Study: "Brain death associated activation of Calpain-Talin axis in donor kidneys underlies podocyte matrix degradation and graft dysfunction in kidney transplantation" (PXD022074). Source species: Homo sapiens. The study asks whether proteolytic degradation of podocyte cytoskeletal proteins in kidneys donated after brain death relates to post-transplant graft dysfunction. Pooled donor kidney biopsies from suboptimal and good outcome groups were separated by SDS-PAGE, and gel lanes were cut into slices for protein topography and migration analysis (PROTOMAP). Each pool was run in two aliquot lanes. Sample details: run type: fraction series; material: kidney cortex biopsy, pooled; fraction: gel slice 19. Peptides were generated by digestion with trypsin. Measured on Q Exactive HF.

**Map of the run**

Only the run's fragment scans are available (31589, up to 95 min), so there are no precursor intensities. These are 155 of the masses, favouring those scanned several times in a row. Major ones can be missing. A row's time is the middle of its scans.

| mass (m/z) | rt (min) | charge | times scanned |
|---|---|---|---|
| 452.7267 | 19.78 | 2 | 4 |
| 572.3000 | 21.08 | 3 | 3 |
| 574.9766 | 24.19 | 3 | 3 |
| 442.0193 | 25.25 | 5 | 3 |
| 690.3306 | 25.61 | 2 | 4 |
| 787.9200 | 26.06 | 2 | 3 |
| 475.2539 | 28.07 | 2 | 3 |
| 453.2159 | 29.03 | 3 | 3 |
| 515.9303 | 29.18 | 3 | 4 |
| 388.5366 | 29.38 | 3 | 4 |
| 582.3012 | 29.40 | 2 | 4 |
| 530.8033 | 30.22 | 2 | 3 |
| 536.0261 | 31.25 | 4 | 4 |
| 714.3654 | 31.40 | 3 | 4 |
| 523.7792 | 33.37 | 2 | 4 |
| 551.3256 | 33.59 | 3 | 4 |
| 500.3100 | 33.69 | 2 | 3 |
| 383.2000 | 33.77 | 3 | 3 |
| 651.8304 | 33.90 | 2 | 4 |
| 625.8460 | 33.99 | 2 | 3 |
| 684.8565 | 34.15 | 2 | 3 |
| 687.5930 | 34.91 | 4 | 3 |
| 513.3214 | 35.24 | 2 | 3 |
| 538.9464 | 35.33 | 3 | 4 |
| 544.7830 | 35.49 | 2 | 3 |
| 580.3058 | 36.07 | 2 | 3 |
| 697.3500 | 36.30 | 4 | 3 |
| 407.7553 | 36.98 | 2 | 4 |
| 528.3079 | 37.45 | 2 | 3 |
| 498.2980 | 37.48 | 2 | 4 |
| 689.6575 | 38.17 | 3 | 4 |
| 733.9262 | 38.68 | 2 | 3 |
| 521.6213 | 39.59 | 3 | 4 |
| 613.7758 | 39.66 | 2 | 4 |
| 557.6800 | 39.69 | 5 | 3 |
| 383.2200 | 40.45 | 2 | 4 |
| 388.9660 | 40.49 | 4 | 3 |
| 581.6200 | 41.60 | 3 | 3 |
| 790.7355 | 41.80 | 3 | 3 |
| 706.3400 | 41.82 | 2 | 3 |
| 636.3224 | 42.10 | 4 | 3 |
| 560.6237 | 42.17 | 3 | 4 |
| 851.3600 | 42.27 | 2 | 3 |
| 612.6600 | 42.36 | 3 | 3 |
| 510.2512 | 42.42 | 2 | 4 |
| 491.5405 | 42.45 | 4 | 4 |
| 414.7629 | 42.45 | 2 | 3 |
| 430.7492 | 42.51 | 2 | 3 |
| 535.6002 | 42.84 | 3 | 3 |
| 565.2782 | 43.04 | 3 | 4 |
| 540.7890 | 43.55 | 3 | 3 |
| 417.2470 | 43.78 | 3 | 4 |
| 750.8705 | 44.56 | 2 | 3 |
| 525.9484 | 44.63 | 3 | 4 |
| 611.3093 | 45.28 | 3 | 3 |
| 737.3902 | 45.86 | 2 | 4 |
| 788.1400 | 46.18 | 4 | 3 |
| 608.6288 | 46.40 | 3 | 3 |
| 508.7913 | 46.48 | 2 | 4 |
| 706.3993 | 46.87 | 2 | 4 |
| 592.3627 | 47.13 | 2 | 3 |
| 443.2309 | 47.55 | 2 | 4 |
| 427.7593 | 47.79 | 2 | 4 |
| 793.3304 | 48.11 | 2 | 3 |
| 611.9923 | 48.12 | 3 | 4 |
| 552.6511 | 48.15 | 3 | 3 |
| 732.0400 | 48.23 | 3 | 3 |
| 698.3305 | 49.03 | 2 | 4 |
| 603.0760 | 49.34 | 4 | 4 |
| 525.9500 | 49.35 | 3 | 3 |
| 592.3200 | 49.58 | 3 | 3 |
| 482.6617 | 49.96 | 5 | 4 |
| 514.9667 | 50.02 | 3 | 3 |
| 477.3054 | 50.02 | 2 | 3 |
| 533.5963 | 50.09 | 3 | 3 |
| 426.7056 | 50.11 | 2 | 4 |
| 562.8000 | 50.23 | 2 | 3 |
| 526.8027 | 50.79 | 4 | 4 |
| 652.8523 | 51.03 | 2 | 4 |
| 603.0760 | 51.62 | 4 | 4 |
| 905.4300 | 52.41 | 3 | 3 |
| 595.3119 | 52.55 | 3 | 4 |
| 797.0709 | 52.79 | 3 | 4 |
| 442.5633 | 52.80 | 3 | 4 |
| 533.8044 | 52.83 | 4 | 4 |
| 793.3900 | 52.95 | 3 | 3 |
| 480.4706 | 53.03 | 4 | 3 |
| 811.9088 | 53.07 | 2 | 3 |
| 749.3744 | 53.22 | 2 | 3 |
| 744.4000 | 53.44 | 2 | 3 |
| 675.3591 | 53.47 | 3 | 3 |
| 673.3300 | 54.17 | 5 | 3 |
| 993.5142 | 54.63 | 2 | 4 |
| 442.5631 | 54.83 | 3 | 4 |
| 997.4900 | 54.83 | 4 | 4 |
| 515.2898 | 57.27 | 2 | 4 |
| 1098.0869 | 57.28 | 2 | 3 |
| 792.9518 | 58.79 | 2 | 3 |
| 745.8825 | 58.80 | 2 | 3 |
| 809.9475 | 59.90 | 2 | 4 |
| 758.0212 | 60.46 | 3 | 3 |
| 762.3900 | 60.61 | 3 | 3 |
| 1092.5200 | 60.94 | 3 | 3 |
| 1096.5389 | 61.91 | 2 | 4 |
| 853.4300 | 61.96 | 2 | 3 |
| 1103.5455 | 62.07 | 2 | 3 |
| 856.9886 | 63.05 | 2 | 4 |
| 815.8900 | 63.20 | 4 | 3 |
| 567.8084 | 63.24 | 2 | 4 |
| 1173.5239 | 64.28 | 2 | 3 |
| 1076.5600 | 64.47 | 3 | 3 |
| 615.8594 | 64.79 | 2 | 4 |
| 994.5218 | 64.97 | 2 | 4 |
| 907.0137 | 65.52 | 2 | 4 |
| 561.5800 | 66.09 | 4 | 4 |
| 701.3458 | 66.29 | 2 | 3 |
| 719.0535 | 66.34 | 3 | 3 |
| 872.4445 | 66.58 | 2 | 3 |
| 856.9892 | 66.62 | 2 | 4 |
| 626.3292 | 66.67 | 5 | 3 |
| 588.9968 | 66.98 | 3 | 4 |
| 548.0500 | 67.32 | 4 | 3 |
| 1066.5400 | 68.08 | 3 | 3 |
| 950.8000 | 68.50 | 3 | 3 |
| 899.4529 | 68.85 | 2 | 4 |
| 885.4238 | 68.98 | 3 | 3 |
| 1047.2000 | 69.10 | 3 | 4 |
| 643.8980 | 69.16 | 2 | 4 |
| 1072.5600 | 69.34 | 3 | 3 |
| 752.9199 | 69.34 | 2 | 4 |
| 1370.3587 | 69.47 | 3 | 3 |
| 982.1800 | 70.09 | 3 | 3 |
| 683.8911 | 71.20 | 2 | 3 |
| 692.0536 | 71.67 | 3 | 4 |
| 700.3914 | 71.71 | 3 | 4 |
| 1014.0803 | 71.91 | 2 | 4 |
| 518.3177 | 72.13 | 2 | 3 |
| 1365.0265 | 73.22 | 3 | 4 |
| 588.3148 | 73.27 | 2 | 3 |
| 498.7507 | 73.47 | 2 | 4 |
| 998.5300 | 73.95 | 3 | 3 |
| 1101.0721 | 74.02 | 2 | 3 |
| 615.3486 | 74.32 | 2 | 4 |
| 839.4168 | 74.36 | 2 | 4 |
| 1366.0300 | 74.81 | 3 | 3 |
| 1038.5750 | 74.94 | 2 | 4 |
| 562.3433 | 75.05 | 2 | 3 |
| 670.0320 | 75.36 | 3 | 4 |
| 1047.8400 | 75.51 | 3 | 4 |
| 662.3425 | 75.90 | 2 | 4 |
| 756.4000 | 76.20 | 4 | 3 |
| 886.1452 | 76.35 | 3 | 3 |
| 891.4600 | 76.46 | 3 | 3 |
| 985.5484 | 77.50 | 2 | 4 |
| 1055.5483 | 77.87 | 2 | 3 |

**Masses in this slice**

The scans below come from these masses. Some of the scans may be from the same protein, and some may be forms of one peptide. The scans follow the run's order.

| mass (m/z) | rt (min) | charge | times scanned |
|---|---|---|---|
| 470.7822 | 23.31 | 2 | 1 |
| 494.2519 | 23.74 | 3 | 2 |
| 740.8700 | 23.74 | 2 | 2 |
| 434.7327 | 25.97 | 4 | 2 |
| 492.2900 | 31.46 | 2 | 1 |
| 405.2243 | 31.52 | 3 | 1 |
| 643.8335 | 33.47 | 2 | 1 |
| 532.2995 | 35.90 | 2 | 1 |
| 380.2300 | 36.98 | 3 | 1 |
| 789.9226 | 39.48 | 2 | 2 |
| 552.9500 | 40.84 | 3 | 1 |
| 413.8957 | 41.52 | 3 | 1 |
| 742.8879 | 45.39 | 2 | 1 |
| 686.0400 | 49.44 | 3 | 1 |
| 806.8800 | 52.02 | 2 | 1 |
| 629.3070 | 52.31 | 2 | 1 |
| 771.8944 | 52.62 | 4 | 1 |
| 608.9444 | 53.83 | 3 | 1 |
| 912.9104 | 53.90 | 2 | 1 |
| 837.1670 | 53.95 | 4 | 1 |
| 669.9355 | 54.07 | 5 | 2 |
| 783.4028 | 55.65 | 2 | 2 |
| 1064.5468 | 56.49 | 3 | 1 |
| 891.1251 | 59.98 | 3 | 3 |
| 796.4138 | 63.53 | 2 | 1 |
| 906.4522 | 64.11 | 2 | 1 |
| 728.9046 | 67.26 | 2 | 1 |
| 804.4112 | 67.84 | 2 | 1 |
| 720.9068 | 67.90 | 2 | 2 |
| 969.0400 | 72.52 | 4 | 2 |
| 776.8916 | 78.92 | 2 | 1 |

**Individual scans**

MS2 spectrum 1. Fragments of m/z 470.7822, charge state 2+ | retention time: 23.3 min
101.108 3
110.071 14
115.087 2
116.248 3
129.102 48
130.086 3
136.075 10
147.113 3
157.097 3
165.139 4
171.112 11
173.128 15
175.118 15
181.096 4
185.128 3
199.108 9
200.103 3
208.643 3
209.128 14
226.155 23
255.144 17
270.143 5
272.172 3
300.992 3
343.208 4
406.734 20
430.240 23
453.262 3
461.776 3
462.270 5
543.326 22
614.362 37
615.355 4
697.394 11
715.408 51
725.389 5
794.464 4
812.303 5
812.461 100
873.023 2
Plausible peptides:
* KPTALSAPR: 99%
Source protein: MOB kinase activator 3A (MOB3A, Q96BX8)
Ion assignments: {"101.11": "a1+", "171.11": "internal-PT-CO", "175.12": "y1+", "181.10": "internal-PT-H2O", "185.13": "internal-AL", "199.11": "internal-PT", "209.13": "b2-NH3+", "226.16": "b2+", "255.14": "y2-NH3+", "270.14": "internal-PTA", "272.17": "y2+", "343.21": "y3+", "406.73": "y8++", "430.24": "y4+", "461.78": "precursor-H2O++", "462.27": "precursor-NH3++", "543.33": "y5+", "614.36": "y6+", "697.39": "y7-H2O+", "715.41": "y7+", "812.46": "y8+"}

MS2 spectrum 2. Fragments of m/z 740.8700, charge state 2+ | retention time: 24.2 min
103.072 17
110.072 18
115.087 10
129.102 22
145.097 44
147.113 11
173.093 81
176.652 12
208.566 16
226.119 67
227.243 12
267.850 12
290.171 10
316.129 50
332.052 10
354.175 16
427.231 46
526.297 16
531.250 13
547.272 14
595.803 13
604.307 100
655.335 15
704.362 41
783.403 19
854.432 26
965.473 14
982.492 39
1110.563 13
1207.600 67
Plausible peptides:
* TATPQQAQEVHE[Methyl]K: 90%
Source protein: Triosephosphate isomerase (TPI1, P60174)
Ion assignments: {"110.07": "Imm-H", "129.10": "y1-H2O+", "145.10": "a2+", "147.11": "y1+", "173.09": "b2+", "226.12": "internal-PQ", "290.17": "y2+", "354.18": "internal-PQQ", "427.23": "y3+", "526.30": "y4+", "547.27": "y9-NH3++", "595.80": "y10-NH3++", "604.31": "y10++", "655.34": "y5+", "783.40": "y6+", "854.43": "y7+", "965.47": "y8-NH3+", "982.49": "y8+", "1110.56": "y9+", "1207.60": "y10+"}

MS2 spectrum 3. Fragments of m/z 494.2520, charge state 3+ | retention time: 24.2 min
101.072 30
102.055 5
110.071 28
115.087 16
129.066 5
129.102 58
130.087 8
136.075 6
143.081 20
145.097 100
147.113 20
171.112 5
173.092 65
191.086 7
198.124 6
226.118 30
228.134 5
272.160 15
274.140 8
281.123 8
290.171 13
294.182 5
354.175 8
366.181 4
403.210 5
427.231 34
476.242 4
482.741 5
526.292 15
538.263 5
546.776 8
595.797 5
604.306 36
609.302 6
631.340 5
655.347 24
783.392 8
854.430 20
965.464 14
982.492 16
Same neutral mass as scan 2, at another charge and at about the same time. The peaks in common include that scan's y2+, y3+, y4+, y5+, y6+, y7+, y8+ and y10++.
Plausible peptides:
* TATPQQAQEVHE[Methyl]K: 90%
Source protein: Triosephosphate isomerase (TPI1, P60174)
Ion assignments: {"101.07": "Imm-Q", "102.06": "Imm-E", "110.07": "Imm-H", "129.10": "y1-H2O+", "130.09": "y1-NH3+", "145.10": "a2+", "147.11": "y1+", "173.09": "b2+", "198.12": "internal-PQ-CO", "226.12": "internal-PQ", "272.16": "y2-H2O+", "274.14": "b3+", "281.12": "internal-HE[Methyl]", "290.17": "y2+", "354.18": "internal-PQQ", "427.23": "y3+", "482.74": "y8-H2O++", "526.29": "y4+", "546.78": "y9-H2O++", "595.80": "y10-NH3++", "604.31": "y10++", "609.30": "b6-H2O+", "655.35": "y5+", "783.39": "y6+", "854.43": "y7+", "965.46": "y8-NH3+", "982.49": "y8+"}

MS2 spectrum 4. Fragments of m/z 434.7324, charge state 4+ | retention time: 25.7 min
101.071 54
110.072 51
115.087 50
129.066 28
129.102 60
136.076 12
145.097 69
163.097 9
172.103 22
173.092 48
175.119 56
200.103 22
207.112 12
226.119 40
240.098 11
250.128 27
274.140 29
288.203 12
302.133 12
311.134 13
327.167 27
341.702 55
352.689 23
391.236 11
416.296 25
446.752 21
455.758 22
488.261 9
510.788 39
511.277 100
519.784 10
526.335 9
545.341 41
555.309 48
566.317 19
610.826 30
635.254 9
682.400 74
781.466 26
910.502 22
Against scan 3, this peptide measures about 255.17 Da heavier. Shared peaks include that scan's b2+ and b3+. Shifted by that mass: that scan's y2+ to 545.34 (y4+ here), y3+ to 682.40 (y5+ here), y4+ to 781.47 (y6+ here), y5+ to 910.50 (y7+ here).
Plausible peptides:
* TATPQQAQEVHEKLR: 99%
Source protein: Triosephosphate isomerase (TPI1, P60174)
Ion assignments: {"101.07": "Imm-Q", "110.07": "Imm-H", "145.10": "a2+", "173.09": "b2+", "175.12": "y1+", "200.10": "internal-QA", "226.12": "internal-PQ", "274.14": "b3+", "288.20": "y2+", "327.17": "internal-TPQ", "341.70": "y5++", "391.24": "y6++", "416.30": "y3+", "446.75": "y7-H2O++", "455.76": "y7++", "488.26": "y12+++", "510.79": "y8-H2O++", "511.28": "y8-NH3++", "519.78": "y8++", "545.34": "y4+", "555.31": "y9++", "610.83": "y10-NH3++", "682.40": "y5+", "781.47": "y6+", "910.50": "y7+"}

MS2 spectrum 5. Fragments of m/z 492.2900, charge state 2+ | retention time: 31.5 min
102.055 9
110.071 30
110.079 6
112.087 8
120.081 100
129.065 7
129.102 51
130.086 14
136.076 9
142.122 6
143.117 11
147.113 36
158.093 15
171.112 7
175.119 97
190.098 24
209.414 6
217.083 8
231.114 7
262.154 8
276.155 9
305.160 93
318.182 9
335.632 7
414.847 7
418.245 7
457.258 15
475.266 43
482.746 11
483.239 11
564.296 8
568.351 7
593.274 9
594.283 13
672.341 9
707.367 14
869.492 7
Plausible peptides: unassigned

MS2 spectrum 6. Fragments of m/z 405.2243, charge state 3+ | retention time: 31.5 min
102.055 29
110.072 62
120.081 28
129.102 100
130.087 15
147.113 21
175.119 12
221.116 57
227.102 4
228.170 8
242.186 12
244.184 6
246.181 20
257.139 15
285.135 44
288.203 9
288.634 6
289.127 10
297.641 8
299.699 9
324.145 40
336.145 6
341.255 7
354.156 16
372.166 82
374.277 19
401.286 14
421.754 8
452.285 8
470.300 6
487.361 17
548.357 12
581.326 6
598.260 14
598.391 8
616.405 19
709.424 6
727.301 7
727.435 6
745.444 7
Plausible peptides:
* HFSPEELKVK: 99%
Source protein: Alpha-crystallin B chain (CRYAB, P02511)
Ion assignments: {"102.06": "Imm-E", "110.07": "Imm-H", "120.08": "Imm-F", "129.10": "y1-H2O+", "130.09": "y1-NH3+", "147.11": "y1+", "227.10": "internal-PE", "228.17": "y2-H2O+", "242.19": "internal-LK", "244.18": "y4++", "246.18": "y2+", "257.14": "a2+", "285.14": "b2+", "299.70": "y5-H2O++", "341.26": "internal-LKV", "354.16": "b3-H2O+", "372.17": "b3+", "374.28": "y3+", "421.75": "y7++", "470.30": "internal-ELKV", "487.36": "y4+", "598.26": "b5+", "598.39": "y5-H2O+", "616.41": "y5+", "727.30": "b6+", "727.44": "y6-H2O+", "745.44": "y6+"}

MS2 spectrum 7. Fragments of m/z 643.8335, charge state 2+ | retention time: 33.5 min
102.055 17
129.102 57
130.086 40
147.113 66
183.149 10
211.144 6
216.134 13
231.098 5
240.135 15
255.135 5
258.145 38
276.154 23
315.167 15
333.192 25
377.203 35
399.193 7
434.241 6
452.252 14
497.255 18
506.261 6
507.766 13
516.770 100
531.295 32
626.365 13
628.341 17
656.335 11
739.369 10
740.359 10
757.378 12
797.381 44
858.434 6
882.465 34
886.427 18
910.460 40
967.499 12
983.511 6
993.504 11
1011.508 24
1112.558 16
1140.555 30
Plausible peptides:
* [Delta:H(2)C(2)]-LDEREAGITEK: 85%
* another sequence or form: 15%
Source protein: Triosephosphate isomerase (TPI1, P60174)
Ion assignments: {"102.06": "Imm-E", "129.10": "y1-H2O+", "130.09": "y1-NH3+", "147.11": "y1+", "231.10": "internal-TE", "255.14": "b2+", "258.15": "y2-H2O+", "276.15": "y2+", "377.20": "y3+", "399.19": "b7++", "452.25": "y8++", "497.26": "b9-H2O++", "506.26": "b9++", "507.77": "y9-H2O++", "516.77": "y9++", "740.36": "b6+", "797.38": "b7+", "882.47": "a8+", "910.46": "b8+", "983.51": "a9+", "993.50": "b9-H2O+", "1011.51": "b9+", "1112.56": "a10+", "1140.56": "b10+"}

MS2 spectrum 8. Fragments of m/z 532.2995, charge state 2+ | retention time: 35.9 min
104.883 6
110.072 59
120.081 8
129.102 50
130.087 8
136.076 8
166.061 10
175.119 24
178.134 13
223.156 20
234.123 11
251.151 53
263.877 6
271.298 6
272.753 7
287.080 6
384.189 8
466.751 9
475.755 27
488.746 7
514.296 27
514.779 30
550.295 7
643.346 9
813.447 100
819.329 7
Plausible peptides:
* LHGIEIPER: 99%
Source protein: Iron-sulfur cluster co-chaperone protein HscB (HSCB, Q8IWL3)
Ion assignments: {"110.07": "Imm-H", "175.12": "y1+", "223.16": "a2+", "251.15": "b2+", "384.19": "y3-NH3+", "466.75": "y8-H2O++", "475.76": "y8++", "514.30": "y4+", "550.30": "b5+", "643.35": "y5+", "813.45": "y7+"}

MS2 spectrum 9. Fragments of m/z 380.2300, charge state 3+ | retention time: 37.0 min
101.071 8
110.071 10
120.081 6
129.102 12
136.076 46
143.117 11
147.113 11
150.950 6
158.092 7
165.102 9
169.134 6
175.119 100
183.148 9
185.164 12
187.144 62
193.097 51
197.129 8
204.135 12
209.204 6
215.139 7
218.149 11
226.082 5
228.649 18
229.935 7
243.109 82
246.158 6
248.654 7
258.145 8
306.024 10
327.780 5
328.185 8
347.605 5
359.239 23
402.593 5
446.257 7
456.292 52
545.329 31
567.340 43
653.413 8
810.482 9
Plausible peptides: none found

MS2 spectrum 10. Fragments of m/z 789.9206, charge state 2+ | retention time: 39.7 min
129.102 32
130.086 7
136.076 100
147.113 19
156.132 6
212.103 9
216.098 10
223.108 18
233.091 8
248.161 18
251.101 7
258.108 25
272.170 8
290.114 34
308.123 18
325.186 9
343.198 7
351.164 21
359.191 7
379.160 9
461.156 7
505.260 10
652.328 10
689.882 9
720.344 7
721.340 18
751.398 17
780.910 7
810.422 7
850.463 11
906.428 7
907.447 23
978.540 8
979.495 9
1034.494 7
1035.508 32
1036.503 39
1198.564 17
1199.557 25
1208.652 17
Plausible peptides:
* EAGITEKVVFEQTK: 99%
Source protein: Triosephosphate isomerase (TPI1, P60174)
Ion assignments: {"129.10": "y1-H2O+", "130.09": "y1-NH3+", "147.11": "y1+", "248.16": "y2+", "258.11": "b3+", "343.20": "internal-AGIT", "359.19": "y3-NH3+", "505.26": "y4+", "652.33": "y5+", "689.88": "y12++", "751.40": "y6+", "780.91": "precursor-H2O++", "850.46": "y7+", "1208.65": "y10+"}
Probable co-eluting peptide: YSGAYGASVSDEELK, 2+, precursor 788.36. Ions: b2+ 251.10, b3+ 308.12, b4+ 379.16, y6+ 720.34, y10+ 1034.49

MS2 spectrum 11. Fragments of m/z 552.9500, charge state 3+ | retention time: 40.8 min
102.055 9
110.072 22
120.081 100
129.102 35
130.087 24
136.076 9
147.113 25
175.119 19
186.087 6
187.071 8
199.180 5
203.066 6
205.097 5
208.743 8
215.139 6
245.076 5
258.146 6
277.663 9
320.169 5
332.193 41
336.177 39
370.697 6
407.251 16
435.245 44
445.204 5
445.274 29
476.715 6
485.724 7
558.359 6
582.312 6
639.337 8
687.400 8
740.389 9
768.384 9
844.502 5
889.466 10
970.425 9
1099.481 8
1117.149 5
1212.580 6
Plausible peptides:
* [Acetyl]-RHVFGESDELIGQK: 85%
* another sequence or form: 15%
Source protein: Triosephosphate isomerase (TPI1, P60174)
Ion assignments: {"102.06": "Imm-E", "110.07": "Imm-H", "120.08": "Imm-F", "129.10": "y1-H2O+", "130.09": "y1-NH3+", "147.11": "y1+", "186.09": "internal-GQ", "187.07": "internal-GE", "203.07": "internal-SD", "205.10": "internal-FG", "245.08": "internal-DE", "258.15": "y2-NH3+", "320.17": "b5++", "332.19": "y3+", "336.18": "b2+", "407.25": "a3+", "435.25": "b3+", "445.27": "y4+", "476.72": "b8-H2O++", "485.72": "b8++", "558.36": "y5+", "582.31": "b4+", "639.34": "b5+", "687.40": "y6+", "768.38": "b6+", "889.47": "y8+", "970.43": "b8+", "1099.48": "b9+", "1212.58": "b10+"}

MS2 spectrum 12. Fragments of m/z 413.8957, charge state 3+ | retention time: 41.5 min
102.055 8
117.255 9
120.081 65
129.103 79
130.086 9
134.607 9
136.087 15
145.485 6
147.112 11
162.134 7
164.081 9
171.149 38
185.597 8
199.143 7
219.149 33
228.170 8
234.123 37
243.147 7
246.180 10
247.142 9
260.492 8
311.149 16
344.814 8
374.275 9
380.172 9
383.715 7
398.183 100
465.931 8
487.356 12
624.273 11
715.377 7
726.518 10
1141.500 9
Against scan 6, the neutral mass is about 26.01 Da heavier. Shared peaks include scan 6's y1+, y2+, y3+ and y4+. Moved by the same mass: scan 6's b2+ to 311.15, b3+ to 398.18, b5+ to 624.27.
Plausible peptides:
* [Delta:H(2)C(2)]-HFSPEELKVK: 85%
* another sequence or form: 15%
Source protein: Alpha-crystallin B chain (CRYAB, P02511)
Ion assignments: {"102.06": "Imm-E", "120.08": "Imm-F", "129.10": "y1-H2O+", "130.09": "y1-NH3+", "136.09": "a1+", "147.11": "y1+", "164.08": "b1+", "228.17": "y2-H2O+", "246.18": "y2+", "311.15": "b2+", "374.28": "y3+", "380.17": "b3-H2O+", "398.18": "b3+", "487.36": "y4+", "624.27": "b5+"}

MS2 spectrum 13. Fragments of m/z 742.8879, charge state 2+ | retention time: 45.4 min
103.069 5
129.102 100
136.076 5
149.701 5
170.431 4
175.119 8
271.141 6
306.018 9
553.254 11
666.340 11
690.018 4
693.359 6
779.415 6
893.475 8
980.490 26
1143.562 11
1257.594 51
Plausible peptides:
* VKNYSNLLAFC[Carbamidomethyl]R: 99%
Source protein: Metaxin-2 (MTX2, O75431)
Ion assignments: {"136.08": "Imm-Y", "175.12": "y1+", "553.25": "y4+", "666.34": "y5+", "693.36": "y11++", "779.42": "y6+", "893.48": "y7+", "980.49": "y8+", "1143.56": "y9+", "1257.59": "y10+"}

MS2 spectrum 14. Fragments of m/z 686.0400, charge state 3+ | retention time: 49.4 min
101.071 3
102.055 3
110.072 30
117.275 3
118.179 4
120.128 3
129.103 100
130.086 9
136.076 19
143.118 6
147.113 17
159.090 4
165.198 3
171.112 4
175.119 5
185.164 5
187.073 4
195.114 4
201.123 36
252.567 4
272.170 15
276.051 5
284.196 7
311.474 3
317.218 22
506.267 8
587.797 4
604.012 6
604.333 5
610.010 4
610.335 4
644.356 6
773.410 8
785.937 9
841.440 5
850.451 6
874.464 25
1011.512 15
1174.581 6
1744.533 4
Plausible peptides:
* DLKEGLLLYHTENNVGLK: 90%
Source protein: Tetraspanin-9 (TSPAN9, O75954)
Ion assignments: {"102.06": "Imm-E", "110.07": "Imm-H", "129.10": "y1-H2O+", "130.09": "y1-NH3+", "136.08": "Imm-Y", "143.12": "internal-GL-CO", "147.11": "y1+", "171.11": "internal-GL", "201.12": "a2+", "284.20": "internal-GLL", "317.22": "y3+", "506.27": "y9++", "587.80": "y10++", "773.41": "y7+", "785.94": "y14++", "841.44": "y15-H2O++", "850.45": "y15++", "874.46": "y8+", "1011.51": "y9+", "1174.58": "y10+"}

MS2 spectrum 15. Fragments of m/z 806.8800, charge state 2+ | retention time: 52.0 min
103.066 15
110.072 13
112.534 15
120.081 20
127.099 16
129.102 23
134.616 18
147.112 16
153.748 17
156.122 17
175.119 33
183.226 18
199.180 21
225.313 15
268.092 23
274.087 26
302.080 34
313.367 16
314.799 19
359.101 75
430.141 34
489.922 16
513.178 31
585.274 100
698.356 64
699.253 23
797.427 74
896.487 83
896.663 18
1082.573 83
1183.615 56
Plausible peptides:
* [Delta:H(2)C(2)]-DC[Carbamidomethyl]GATWVVLGHSER: 90%
Source protein: Triosephosphate isomerase (TPI1, P60174)
Ion assignments: {"110.07": "Imm-H", "175.12": "y1+", "274.09": "a2+", "302.08": "b2+", "359.10": "b3+", "430.14": "b4+", "513.18": "b5-H2O+", "585.27": "y5+", "698.36": "y6+", "699.25": "b6-H2O+", "797.43": "y7+", "896.49": "y8+", "1082.57": "y9+", "1183.62": "y10+"}

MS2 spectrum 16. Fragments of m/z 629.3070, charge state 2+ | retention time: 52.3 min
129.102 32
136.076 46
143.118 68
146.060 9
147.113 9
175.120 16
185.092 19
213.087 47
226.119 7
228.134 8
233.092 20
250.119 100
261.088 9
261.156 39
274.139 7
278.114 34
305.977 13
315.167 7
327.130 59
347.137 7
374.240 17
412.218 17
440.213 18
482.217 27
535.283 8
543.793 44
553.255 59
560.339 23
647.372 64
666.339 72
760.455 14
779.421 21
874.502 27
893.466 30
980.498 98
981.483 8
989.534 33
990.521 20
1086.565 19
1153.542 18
Relative to scan 13, this peptide measures about 227.16 Da lighter. Shared peaks include that scan's y1+, y4+, y5+, y6+, y7+ and y8+.
Plausible peptides:
* NYSNLLAFC[Carbamidomethyl]R: 99%
Source protein: Metaxin-2 (MTX2, O75431)
Ion assignments: {"136.08": "Imm-Y", "175.12": "y1+", "228.13": "internal-NL", "250.12": "a2+", "261.09": "b2-NH3+", "278.11": "b2+", "315.17": "internal-SNL", "347.14": "b3-H2O+", "482.22": "y3+", "553.26": "y4+", "666.34": "y5+", "779.42": "y6+", "893.47": "y7+", "980.50": "y8+"}

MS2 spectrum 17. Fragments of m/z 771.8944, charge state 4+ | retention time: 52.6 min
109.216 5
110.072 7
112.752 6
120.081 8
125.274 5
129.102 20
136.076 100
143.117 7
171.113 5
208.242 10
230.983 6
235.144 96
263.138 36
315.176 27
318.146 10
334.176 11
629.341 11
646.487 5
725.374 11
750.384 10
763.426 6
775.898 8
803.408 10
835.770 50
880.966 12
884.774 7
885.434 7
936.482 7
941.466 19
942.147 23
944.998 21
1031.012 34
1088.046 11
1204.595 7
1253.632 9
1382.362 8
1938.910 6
Plausible peptides:
* YVAVM[Oxidation]PPHIGDQPLTGAYTVTLDGRGPSR: 90%
Source protein: Flavin reductase (NADPH) (BLVRB, P30043)
Ion assignments: {"110.07": "Imm-H", "136.08": "Imm-Y", "143.12": "internal-VA-CO", "171.11": "internal-VA", "235.14": "a2+", "263.14": "b2+", "315.18": "y6++", "318.15": "internal-AVM[Oxidation]", "334.18": "b3+", "629.34": "y6+", "725.37": "y14++", "775.90": "y15++", "803.41": "y23+++", "835.77": "y24+++", "880.97": "y17++", "884.77": "y25+++", "936.48": "y18-NH3++", "941.47": "y27+++", "945.00": "y18++", "1031.01": "y20++"}

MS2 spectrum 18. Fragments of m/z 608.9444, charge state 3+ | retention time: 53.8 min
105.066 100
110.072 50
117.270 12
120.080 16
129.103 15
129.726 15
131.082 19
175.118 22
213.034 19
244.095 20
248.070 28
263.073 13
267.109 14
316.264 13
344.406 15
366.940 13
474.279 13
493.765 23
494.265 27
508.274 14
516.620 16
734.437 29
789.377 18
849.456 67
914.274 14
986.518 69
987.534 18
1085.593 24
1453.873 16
Plausible peptides:
* SC[Carbamidomethyl]SSSC[Carbamidomethyl]AVHDLIFWR: 99%
Source protein: Isoform 3 of Reticulon-3 (RTN3, O95197-3) (or a close relative)
Ion assignments: {"110.07": "Imm-H", "120.08": "Imm-F", "175.12": "y1+", "248.07": "b2+", "493.77": "y7++", "494.27": "y7++ M+1", "508.27": "y3+", "734.44": "y5+", "789.38": "y13++", "849.46": "y6+", "986.52": "y7+", "1085.59": "y8+"}

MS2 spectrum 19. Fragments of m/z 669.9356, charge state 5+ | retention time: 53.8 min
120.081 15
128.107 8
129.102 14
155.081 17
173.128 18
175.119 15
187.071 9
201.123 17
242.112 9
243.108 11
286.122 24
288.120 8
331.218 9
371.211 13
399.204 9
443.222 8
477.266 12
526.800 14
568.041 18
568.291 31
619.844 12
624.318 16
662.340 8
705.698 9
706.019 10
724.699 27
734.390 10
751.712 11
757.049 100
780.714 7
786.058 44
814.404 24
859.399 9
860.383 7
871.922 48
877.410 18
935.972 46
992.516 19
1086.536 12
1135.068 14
Plausible peptides:
* VTNGAFTGEISPGMIKDC[Carbamidomethyl]GATWVVLGHSERR: 99%
Source protein: Triosephosphate isomerase (TPI1, P60174)
Ion assignments: {"120.08": "Imm-F", "155.08": "internal-PG", "173.13": "a2+", "175.12": "y1+", "187.07": "internal-GE", "201.12": "b2+", "242.11": "internal-SPG", "243.11": "internal-NGA", "286.12": "internal-PGM", "288.12": "internal-TGE", "331.22": "y2+", "399.20": "internal-PGMI", "443.22": "b5+", "477.27": "y8++", "526.80": "y9++", "619.84": "y10++", "624.32": "y16+++", "705.70": "y18+++", "724.70": "y19+++", "734.39": "y13++", "757.05": "y20+++", "786.06": "y21+++", "814.40": "y14++", "859.40": "b9-H2O+", "860.38": "b9-NH3+", "871.92": "y15++", "877.41": "b9+", "935.97": "y16++", "992.52": "y17++", "1086.54": "y19++", "1135.07": "y20++"}

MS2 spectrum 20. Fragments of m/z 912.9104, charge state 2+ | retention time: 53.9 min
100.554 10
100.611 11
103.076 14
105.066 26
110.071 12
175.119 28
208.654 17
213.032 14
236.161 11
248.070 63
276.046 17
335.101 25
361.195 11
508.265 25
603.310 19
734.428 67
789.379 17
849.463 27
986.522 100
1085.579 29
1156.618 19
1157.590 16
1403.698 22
Same neutral mass as scan 18, in a different charge state and at about the same time. Recurring here: scan 18's b2+, y1+, y3+, y5+, y6+, y7+, y8+ and y13++.
Plausible peptides:
* SC[Carbamidomethyl]SSSC[Carbamidomethyl]AVHDLIFWR: 99%
Source protein: Isoform 3 of Reticulon-3 (RTN3, O95197-3) (or a close relative)
Ion assignments: {"110.07": "Imm-H", "175.12": "y1+", "248.07": "b2+", "335.10": "b3+", "361.20": "y2+", "508.27": "y3+", "734.43": "y5+", "789.38": "y13++", "849.46": "y6+", "986.52": "y7+", "1085.58": "y8+", "1156.62": "y9+", "1403.70": "y11+"}

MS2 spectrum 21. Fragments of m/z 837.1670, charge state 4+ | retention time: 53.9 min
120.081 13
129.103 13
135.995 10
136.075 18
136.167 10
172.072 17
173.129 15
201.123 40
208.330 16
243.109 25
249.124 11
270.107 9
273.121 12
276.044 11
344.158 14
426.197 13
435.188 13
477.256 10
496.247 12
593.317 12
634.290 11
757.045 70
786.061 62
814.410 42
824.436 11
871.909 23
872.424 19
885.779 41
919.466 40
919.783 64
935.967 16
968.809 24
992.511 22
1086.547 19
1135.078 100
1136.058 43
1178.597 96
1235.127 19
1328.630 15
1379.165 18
Same neutral mass as scan 19, in a different charge state and at about the same time. The peaks in common include that scan's b2+, y14++, y16++, y17++, y19++, y20++, y20+++ and y21+++.
Plausible peptides:
* VTNGAFTGEISPGMIKDC[Carbamidomethyl]GATWVVLGHSERR: 90%
Source protein: Triosephosphate isomerase (TPI1, P60174)
Ion assignments: {"120.08": "Imm-F", "172.07": "internal-NG", "173.13": "a2+", "201.12": "b2+", "243.11": "internal-NGA", "249.12": "internal-FT", "273.12": "internal-TNG", "344.16": "internal-TNGA", "426.20": "b5-NH3+", "435.19": "internal-FTGE", "757.05": "y20+++", "786.06": "y21+++", "814.41": "y14++", "885.78": "y24+++", "919.47": "y25+++", "935.97": "y16++", "992.51": "y17++", "1086.55": "y19++", "1135.08": "y20++", "1178.60": "y21++", "1235.13": "y22++"}

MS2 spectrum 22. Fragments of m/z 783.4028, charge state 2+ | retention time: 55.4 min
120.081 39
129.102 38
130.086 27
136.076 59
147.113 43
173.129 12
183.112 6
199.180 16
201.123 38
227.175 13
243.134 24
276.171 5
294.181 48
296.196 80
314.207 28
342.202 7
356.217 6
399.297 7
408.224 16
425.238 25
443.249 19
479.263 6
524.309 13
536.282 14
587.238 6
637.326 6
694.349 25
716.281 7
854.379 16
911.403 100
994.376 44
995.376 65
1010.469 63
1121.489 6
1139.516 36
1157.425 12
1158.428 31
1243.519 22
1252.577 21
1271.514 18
Plausible peptides:
* LSLLEVGC[Carbamidomethyl]GTGANFK: 99%
Source protein: Thiol S-methyltransferase TMT1A (TMT1A, Q9H8H3)
Ion assignments: {"120.08": "Imm-F", "129.10": "y1-H2O+", "130.09": "y1-NH3+", "147.11": "y1+", "173.13": "a2+", "183.11": "b2-H2O+", "199.18": "internal-LL-CO", "201.12": "b2+", "227.18": "internal-LL", "243.13": "internal-LE", "276.17": "y2-H2O+", "294.18": "y2+", "296.20": "b3-H2O+", "314.21": "b3+", "342.20": "internal-LEV", "356.22": "internal-LLE", "408.22": "y3+", "443.25": "internal-SLLE", "479.26": "y4+", "536.28": "y5+", "637.33": "y6+", "694.35": "y7+", "854.38": "y8+", "911.40": "y9+", "1010.47": "y10+", "1121.49": "y11-H2O+", "1139.52": "y11+"}

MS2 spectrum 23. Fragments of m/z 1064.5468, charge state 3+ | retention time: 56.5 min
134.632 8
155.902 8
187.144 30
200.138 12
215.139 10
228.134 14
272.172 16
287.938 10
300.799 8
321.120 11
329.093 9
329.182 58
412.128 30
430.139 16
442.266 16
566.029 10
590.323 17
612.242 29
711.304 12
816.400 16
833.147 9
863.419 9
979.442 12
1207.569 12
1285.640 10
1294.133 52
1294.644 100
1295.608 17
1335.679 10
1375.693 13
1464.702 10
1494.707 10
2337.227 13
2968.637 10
Plausible peptides:
* TINLYPLTNYTFGTKEPLYEKDSSVAAR: 90%
Source protein: Cleavage and polyadenylation specificity factor subunit 5 (NUDT21, O43809)
Ion assignments: {"187.14": "a2+", "200.14": "internal-IN-CO", "215.14": "b2+", "228.13": "internal-IN", "329.18": "b3+", "442.27": "b4+", "590.32": "y6+", "1285.64": "y23-NH3++", "1294.13": "y23++", "1294.64": "b11+", "1335.68": "y12+", "1375.69": "y24++"}

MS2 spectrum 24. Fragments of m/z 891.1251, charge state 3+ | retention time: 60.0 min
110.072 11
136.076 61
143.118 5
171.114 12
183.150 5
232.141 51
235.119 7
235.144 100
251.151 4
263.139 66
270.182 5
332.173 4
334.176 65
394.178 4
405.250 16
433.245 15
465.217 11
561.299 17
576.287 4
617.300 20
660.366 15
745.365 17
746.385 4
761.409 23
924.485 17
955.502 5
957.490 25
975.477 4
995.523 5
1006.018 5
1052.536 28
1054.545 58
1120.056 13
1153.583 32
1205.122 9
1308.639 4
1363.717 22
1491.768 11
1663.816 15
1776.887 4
Plausible peptides:
* YVAVMPPHIGDQPLTGAYTVTLDGR: 99%
Source protein: Flavin reductase (NADPH) (BLVRB, P30043)
Ion assignments: {"110.07": "Imm-H", "136.08": "Imm-Y", "143.12": "internal-VA-CO", "171.11": "internal-VA", "232.14": "y2+", "235.12": "internal-PH", "235.14": "a2+", "251.15": "internal-HI", "263.14": "b2+", "270.18": "internal-VAV", "332.17": "internal-PPH", "334.18": "b3+", "405.25": "a4+", "433.25": "b4+", "561.30": "y5+", "617.30": "internal-PPHIGD", "660.37": "y6+", "746.39": "y14++", "761.41": "y7+", "924.49": "y8+", "957.49": "y18++", "995.52": "y9+", "1006.02": "y19++", "1052.54": "y10+", "1054.55": "y20++", "1120.06": "y21++", "1153.58": "y11+", "1205.12": "y23++", "1308.64": "b12+", "1363.72": "y13+", "1491.77": "y14+", "1663.82": "y16+", "1776.89": "y17+"}

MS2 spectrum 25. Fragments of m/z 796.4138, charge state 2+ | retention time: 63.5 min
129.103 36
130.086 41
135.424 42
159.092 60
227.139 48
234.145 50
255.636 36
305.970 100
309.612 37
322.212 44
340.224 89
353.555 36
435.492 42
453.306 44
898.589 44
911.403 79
Plausible peptides:
* [Delta:H(2)C(2)]-LSLLEVGC[Carbamidomethyl]GTGANFK: 40%
* another sequence or form: 60%
Source protein: Thiol S-methyltransferase TMT1A (TMT1A, Q9H8H3), if the peptide is right
Ion assignments: {"129.10": "y1-H2O+", "130.09": "y1-NH3+", "227.14": "b2+", "322.21": "b3-H2O+", "340.22": "b3+", "453.31": "b4+", "911.40": "y9+"}

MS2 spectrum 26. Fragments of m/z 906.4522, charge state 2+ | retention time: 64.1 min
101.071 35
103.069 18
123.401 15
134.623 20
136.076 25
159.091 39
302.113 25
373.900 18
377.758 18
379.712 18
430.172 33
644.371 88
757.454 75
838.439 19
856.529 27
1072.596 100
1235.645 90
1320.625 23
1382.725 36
Plausible peptides:
* WDQFYSEVLGRPTTL: 99%
Source protein: UDP-glucuronosyltransferase 2B7 (UGT2B7, P16662) (or a close relative)
Ion assignments: {"101.07": "Imm-Q", "136.08": "Imm-Y", "159.09": "Imm-W", "302.11": "b2+", "430.17": "b3+", "644.37": "y6+", "757.45": "y7+", "856.53": "y8+", "1072.60": "y10+", "1382.73": "y12+"}

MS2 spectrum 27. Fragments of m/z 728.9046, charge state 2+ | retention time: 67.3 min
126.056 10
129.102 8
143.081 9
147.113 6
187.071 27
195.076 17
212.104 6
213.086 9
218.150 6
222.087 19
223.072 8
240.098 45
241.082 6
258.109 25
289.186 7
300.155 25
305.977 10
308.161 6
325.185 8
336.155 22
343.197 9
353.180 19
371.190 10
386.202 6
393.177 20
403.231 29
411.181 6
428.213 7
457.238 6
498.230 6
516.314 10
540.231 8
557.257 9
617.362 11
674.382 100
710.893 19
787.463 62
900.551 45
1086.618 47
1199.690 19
Plausible peptides:
* [Acetyl]-QSLGELIGTLNAAK: 85%
* another sequence or form: 15%
Source protein: Triosephosphate isomerase (TPI1, P60174)
Ion assignments: {"129.10": "y1-H2O+", "143.08": "a1+", "147.11": "y1+", "187.07": "internal-GE", "218.15": "y2+", "240.10": "b2-H2O+", "241.08": "b2-NH3+", "258.11": "b2+", "289.19": "y3+", "300.16": "internal-LGE", "343.20": "a3+", "353.18": "b3-H2O+", "371.19": "b3+", "386.20": "y4-NH3+", "403.23": "y4+", "428.21": "b4+", "516.31": "y5+", "540.23": "b5-NH3+", "557.26": "b5+", "617.36": "y6+", "674.38": "y7+", "787.46": "y8+", "900.55": "y9+", "1086.62": "y11+", "1199.69": "y12+"}

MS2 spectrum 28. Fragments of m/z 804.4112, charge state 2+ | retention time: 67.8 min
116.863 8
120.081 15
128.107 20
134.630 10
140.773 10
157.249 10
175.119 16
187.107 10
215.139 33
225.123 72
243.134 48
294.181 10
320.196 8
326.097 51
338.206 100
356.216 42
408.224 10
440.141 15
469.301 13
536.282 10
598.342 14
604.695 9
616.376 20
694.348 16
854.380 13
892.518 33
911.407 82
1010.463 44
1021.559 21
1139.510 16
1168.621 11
Against scan 22, this peptide measures about 42.02 Da heavier. Shared peaks include scan 22's y2+, y3+, y5+, y7+, y8+, y9+, y10+ and y11+. Moved by the same mass: that scan's b2+ to 243.13, b3+ to 356.22.
Plausible peptides:
* [Acetyl]-LSLLEVGC[Carbamidomethyl]GTGANFK: 90%
Source protein: Thiol S-methyltransferase TMT1A (TMT1A, Q9H8H3)
Ion assignments: {"120.08": "Imm-F", "128.11": "a1+", "215.14": "a2+", "225.12": "b2-H2O+", "243.13": "b2+", "294.18": "y2+", "338.21": "b3-H2O+", "356.22": "b3+", "408.22": "y3+", "469.30": "b4+", "536.28": "y5+", "598.34": "b5+", "694.35": "y7+", "854.38": "y8+", "911.41": "y9+", "1010.46": "y10+", "1139.51": "y11+"}

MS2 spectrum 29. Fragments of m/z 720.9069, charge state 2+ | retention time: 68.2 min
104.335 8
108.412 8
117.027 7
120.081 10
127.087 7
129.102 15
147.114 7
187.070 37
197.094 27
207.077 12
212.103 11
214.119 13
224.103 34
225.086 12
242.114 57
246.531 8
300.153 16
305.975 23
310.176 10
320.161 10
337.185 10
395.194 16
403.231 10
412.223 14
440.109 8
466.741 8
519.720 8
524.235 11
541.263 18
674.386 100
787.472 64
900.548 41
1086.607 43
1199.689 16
Against scan 27, this peptide measures about 16.00 Da lighter. Recurring here: scan 27's y1+, y4+, y7+, y8+, y9+, y11+ and y12+. Moved by the same mass: scan 27's b2+ to 242.11, b4+ to 412.22, b5+ to 541.26.
Plausible peptides:
* [Delta:H(2)C(2)]-QSLGELIGTLNAAK: 70%
* another sequence or form: 30%
Source protein: Triosephosphate isomerase (TPI1, P60174), if the peptide is right
Ion assignments: {"127.09": "a1+", "129.10": "y1-H2O+", "147.11": "y1+", "187.07": "internal-GE", "214.12": "a2+", "224.10": "b2-H2O+", "225.09": "b2-NH3+", "242.11": "b2+", "337.19": "b3-H2O+", "395.19": "b4-NH3+", "403.23": "y4+", "412.22": "b4+", "524.24": "b5-NH3+", "541.26": "b5+", "674.39": "y7+", "787.47": "y8+", "900.55": "y9+", "1086.61": "y11+", "1199.69": "y12+"}

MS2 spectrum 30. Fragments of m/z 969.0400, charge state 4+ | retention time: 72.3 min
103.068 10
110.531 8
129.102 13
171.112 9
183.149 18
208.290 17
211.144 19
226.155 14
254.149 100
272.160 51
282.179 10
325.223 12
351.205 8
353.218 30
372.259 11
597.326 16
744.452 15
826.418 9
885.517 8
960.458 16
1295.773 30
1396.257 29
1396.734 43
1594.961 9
Plausible peptides:
* GLTVPIASIDIPSGWDVEKGNAGGIQPDLLISLTAPKK as its M+2 isotope: 50%
* GLTVPIASIDIPSGWDVEKGN[Deamidated]AGGIQPDLLISLTAPKK as its M+1 isotope: 10%
* another sequence or form: 40%
Deamidation and a 13C precursor both add about 1 Da.
Source protein: NAD(P)H-hydrate epimerase (NAXE, Q8NCW5), if the peptide is right
Ion assignments (first sequence): {"129.10": "y1-H2O+", "171.11": "b2+", "183.15": "internal-PI-CO", "211.14": "internal-PI", "226.16": "internal-PK", "254.15": "b3-H2O+", "272.16": "b3+", "282.18": "internal-PIA", "353.22": "b4-H2O+", "372.26": "y3+", "597.33": "internal-PIASID", "744.45": "y7+", "1295.77": "y12+", "1396.26": "y27++"}

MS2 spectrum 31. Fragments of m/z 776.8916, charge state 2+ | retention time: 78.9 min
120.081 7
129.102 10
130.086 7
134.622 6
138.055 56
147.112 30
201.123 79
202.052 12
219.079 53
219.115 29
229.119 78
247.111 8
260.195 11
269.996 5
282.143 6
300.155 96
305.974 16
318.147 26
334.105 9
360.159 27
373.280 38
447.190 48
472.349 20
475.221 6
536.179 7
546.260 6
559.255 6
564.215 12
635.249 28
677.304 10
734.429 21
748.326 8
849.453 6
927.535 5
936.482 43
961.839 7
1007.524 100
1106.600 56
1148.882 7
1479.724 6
Plausible peptides:
* DLAM[Oxidation]VASDMMVLLK: 99%
Source protein: Retinoid-inducible serine carboxypeptidase (SCPEP1, Q9HB40)
Ion assignments: {"129.10": "y1-H2O+", "130.09": "y1-NH3+", "147.11": "y1+", "201.12": "a2+", "219.08": "internal-AM[Oxidation]", "219.12": "internal-M[Oxidation]V-CO", "229.12": "b2+", "247.11": "internal-M[Oxidation]V", "260.20": "y2+", "282.14": "b3-H2O+", "300.16": "b3+", "318.15": "internal-AM[Oxidation]V", "334.11": "internal-SDM", "373.28": "y3+", "447.19": "b4+", "472.35": "y4+", "546.26": "b5+", "734.43": "y6+", "849.45": "y7+", "936.48": "y8+", "1007.52": "y9+", "1106.60": "y10+"}

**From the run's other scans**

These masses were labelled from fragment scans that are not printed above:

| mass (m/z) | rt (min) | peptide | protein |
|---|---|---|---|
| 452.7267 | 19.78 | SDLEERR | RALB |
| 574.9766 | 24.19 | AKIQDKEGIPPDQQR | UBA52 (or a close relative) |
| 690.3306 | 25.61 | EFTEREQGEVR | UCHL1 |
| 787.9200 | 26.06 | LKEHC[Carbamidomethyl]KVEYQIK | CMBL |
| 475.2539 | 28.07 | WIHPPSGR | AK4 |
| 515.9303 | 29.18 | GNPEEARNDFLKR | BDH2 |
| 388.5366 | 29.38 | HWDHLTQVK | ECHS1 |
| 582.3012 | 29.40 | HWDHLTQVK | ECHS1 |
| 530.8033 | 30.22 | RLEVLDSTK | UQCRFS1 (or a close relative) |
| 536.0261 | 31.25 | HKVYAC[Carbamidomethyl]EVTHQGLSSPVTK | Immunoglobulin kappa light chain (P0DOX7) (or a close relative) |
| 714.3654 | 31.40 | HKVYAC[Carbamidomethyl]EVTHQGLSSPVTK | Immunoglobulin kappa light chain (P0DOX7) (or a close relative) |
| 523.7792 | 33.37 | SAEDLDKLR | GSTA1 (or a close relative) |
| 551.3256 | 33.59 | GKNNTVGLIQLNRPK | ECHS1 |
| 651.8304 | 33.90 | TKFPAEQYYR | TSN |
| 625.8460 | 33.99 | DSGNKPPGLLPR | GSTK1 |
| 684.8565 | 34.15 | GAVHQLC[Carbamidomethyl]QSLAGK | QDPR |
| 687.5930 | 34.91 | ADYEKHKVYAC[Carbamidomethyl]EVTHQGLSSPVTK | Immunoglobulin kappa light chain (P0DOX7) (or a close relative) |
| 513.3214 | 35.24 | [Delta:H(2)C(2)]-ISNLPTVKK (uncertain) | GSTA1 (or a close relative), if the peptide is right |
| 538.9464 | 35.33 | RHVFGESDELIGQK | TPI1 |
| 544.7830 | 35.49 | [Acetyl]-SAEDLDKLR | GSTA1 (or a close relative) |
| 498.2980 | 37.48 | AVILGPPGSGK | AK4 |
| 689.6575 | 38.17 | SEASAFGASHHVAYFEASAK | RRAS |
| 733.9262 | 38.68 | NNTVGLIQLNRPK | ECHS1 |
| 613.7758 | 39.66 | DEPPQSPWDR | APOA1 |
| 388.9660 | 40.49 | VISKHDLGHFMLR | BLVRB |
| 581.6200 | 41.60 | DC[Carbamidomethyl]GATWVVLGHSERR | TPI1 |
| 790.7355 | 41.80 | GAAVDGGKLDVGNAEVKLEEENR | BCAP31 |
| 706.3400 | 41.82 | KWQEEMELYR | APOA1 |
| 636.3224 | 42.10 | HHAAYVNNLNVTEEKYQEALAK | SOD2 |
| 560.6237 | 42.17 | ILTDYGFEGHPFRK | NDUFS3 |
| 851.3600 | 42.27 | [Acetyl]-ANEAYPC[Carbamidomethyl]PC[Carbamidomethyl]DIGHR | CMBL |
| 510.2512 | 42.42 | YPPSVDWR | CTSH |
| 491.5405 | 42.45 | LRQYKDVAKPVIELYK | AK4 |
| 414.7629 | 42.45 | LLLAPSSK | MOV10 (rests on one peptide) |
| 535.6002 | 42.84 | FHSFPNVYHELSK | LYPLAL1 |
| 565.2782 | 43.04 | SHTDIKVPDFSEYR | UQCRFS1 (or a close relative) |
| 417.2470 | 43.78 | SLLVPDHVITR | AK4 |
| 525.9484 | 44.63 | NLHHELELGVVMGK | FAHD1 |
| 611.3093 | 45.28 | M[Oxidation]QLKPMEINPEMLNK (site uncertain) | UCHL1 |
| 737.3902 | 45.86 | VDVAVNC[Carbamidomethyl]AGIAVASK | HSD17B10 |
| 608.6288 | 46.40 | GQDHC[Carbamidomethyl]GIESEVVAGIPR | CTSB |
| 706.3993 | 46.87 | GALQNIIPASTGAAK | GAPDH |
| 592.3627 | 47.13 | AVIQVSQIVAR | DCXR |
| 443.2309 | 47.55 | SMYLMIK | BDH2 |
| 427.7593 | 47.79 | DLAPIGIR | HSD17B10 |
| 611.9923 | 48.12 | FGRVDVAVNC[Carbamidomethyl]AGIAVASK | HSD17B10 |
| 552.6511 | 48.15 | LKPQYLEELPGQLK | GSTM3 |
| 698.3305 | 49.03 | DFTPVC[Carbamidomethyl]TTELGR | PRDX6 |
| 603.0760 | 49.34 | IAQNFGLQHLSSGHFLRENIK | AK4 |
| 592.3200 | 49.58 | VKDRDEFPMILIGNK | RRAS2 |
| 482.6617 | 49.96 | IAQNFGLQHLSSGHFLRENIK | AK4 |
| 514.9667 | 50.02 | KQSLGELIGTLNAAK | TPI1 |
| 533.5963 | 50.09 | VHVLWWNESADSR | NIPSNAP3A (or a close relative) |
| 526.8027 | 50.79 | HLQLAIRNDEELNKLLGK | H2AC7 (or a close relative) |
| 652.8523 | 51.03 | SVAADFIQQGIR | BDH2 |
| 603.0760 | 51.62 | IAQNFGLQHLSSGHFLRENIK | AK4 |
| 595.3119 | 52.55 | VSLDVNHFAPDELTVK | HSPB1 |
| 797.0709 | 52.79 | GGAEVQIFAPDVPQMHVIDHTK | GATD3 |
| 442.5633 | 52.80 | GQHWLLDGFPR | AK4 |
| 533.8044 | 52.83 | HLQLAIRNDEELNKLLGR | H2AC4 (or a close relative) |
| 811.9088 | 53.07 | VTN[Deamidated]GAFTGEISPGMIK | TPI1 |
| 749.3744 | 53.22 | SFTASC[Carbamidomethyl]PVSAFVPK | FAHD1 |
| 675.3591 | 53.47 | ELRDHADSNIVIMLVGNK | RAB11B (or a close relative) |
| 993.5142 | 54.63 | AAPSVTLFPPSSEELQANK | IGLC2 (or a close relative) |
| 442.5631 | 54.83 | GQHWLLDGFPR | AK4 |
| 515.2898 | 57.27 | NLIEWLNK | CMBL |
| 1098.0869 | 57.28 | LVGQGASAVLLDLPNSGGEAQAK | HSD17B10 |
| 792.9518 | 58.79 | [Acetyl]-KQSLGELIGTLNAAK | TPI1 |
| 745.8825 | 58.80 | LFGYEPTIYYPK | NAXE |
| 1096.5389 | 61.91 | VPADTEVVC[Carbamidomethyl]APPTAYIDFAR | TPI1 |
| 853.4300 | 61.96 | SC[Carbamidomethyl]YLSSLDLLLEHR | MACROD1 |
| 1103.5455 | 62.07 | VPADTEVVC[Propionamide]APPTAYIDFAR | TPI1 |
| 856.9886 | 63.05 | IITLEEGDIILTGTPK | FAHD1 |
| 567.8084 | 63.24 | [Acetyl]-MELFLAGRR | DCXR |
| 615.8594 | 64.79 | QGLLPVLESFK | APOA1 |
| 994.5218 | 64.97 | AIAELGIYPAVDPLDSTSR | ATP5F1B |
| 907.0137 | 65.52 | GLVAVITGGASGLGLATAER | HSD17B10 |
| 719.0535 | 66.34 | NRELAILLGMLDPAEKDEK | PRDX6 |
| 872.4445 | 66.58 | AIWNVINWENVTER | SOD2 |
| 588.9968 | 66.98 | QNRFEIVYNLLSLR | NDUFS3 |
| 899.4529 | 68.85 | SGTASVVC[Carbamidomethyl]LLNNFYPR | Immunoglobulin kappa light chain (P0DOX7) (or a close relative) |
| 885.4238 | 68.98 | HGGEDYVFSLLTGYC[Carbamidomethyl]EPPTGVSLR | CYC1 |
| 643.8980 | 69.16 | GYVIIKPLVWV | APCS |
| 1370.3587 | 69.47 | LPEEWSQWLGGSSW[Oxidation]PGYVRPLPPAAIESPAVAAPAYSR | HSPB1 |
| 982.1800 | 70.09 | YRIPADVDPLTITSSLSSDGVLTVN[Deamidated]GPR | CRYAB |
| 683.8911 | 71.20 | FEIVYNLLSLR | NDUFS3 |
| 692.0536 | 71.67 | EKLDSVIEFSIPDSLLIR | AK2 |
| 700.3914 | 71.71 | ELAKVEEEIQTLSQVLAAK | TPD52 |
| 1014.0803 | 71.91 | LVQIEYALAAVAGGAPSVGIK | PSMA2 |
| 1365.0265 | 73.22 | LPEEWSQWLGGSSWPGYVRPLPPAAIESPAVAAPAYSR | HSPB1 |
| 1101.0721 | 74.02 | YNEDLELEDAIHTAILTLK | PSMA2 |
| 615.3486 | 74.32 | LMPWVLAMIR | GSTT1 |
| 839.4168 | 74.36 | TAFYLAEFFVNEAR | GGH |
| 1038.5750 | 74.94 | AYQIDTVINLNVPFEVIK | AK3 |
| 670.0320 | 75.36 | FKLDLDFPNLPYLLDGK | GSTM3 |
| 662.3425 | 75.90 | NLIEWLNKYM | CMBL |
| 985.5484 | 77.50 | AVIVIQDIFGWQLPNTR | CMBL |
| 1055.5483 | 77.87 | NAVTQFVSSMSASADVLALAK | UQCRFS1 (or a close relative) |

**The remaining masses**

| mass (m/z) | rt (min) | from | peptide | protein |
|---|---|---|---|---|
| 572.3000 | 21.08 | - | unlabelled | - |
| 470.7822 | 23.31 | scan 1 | KPTALSAPR | MOB3A |
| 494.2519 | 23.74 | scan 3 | TATPQQAQEVHE[Methyl]K | TPI1 |
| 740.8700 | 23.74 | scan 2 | TATPQQAQEVHE[Methyl]K | TPI1 |
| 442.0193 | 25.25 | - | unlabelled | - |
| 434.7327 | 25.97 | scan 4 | TATPQQAQEVHEKLR | TPI1 |
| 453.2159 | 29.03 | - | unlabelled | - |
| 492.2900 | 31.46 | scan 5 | unlabelled | - |
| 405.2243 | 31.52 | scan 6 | HFSPEELKVK | CRYAB |
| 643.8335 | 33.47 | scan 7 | [Delta:H(2)C(2)]-LDEREAGITEK | TPI1 |
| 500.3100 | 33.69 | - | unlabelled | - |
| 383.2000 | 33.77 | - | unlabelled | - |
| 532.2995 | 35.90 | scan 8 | LHGIEIPER | HSCB |
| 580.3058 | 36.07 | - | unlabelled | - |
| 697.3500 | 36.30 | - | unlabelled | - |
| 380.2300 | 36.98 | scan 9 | unlabelled | - |
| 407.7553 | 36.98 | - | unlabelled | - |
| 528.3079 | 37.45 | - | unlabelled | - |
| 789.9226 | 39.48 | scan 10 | EAGITEKVVFEQTK | TPI1 |
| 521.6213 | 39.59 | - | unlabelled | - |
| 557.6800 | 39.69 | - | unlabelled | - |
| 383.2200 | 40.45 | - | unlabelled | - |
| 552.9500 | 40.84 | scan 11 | [Acetyl]-RHVFGESDELIGQK | TPI1 |
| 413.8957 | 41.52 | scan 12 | [Delta:H(2)C(2)]-HFSPEELKVK | CRYAB |
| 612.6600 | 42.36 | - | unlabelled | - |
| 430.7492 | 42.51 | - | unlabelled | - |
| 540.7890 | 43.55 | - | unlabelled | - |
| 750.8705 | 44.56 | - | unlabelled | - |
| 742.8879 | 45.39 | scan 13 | VKNYSNLLAFC[Carbamidomethyl]R | MTX2 |
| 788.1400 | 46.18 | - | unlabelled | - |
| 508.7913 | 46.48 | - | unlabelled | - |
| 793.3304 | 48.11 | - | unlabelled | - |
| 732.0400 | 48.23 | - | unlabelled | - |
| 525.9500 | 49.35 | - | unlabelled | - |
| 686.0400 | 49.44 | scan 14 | DLKEGLLLYHTENNVGLK | TSPAN9 |
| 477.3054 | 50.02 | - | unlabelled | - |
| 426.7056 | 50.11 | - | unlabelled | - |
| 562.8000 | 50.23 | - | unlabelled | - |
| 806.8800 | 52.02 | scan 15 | [Delta:H(2)C(2)]-DC[Carbamidomethyl]GATWVVLGHSER | TPI1 |
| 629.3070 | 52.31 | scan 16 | NYSNLLAFC[Carbamidomethyl]R | MTX2 |
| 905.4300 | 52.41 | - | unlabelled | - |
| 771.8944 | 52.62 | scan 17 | YVAVM[Oxidation]PPHIGDQPLTGAYTVTLDGRGPSR | BLVRB |
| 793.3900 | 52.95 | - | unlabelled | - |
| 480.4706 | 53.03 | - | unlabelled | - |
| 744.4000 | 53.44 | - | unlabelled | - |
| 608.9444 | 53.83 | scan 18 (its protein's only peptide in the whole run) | SC[Carbamidomethyl]SSSC[Carbamidomethyl]AVHDLIFWR | RTN3 (or a close relative) (rests on one peptide) |
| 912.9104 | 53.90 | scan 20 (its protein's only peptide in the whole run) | SC[Carbamidomethyl]SSSC[Carbamidomethyl]AVHDLIFWR | RTN3 (or a close relative) (rests on one peptide) |
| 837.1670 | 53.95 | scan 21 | VTNGAFTGEISPGMIKDC[Carbamidomethyl]GATWVVLGHSERR | TPI1 |
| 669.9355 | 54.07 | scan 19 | VTNGAFTGEISPGMIKDC[Carbamidomethyl]GATWVVLGHSERR | TPI1 |
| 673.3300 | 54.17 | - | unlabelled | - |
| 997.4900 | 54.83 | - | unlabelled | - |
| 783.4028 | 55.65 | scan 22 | LSLLEVGC[Carbamidomethyl]GTGANFK | TMT1A |
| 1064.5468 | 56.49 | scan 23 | TINLYPLTNYTFGTKEPLYEKDSSVAAR | NUDT21 |
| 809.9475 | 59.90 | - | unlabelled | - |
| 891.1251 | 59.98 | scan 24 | YVAVMPPHIGDQPLTGAYTVTLDGR | BLVRB |
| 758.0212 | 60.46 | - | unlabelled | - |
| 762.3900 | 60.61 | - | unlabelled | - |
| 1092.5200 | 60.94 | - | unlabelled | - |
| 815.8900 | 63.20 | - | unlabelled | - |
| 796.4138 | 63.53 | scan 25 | [Delta:H(2)C(2)]-LSLLEVGC[Carbamidomethyl]GTGANFK (only a guess) | TMT1A, if the peptide is right |
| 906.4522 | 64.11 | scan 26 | WDQFYSEVLGRPTTL | UGT2B7 (or a close relative) |
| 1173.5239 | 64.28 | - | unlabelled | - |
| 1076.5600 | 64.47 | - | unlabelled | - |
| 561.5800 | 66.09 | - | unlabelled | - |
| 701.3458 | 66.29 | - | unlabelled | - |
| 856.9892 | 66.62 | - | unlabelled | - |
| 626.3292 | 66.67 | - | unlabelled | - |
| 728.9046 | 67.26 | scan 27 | [Acetyl]-QSLGELIGTLNAAK | TPI1 |
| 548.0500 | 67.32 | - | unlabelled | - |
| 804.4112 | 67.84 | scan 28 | [Acetyl]-LSLLEVGC[Carbamidomethyl]GTGANFK | TMT1A |
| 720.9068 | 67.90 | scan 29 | [Delta:H(2)C(2)]-QSLGELIGTLNAAK (uncertain) | TPI1, if the peptide is right |
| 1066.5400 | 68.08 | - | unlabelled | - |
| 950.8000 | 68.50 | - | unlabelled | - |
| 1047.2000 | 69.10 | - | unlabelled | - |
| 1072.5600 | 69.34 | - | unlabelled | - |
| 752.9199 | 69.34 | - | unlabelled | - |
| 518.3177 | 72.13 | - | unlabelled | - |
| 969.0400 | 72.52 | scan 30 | GLTVPIASIDIPSGWDVEKGNAGGIQPDLLISLTAPKK as its M+2 isotope (only a guess) | NAXE, if the peptide is right |
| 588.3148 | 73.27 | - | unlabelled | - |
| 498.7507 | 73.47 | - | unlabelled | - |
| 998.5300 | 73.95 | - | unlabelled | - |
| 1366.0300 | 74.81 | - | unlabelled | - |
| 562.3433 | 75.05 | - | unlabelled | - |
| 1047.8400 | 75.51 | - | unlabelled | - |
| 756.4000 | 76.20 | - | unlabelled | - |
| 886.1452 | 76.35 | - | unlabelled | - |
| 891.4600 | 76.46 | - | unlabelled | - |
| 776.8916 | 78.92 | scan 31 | DLAM[Oxidation]VASDMMVLLK | SCPEP1 |

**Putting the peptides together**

- Scans 2, 3, 4, 7, 10, 11, 15, 19, 21 and 27: 8 peptides of Triosephosphate isomerase (TPI1, P60174). These scans cover residues 20-33, 70-113, 132-149 and 176-190 of its 249 residues. Scan 29 may belong here too.
- Scans 13 and 16: 2 peptides of Metaxin-2 (MTX2, O75431). These scans cover residues 236-247 of its 263 residues.
- Scans 17 and 24: 2 peptides of Flavin reductase (NADPH) (BLVRB, P30043). These scans cover residues 146-174 of its 206 residues.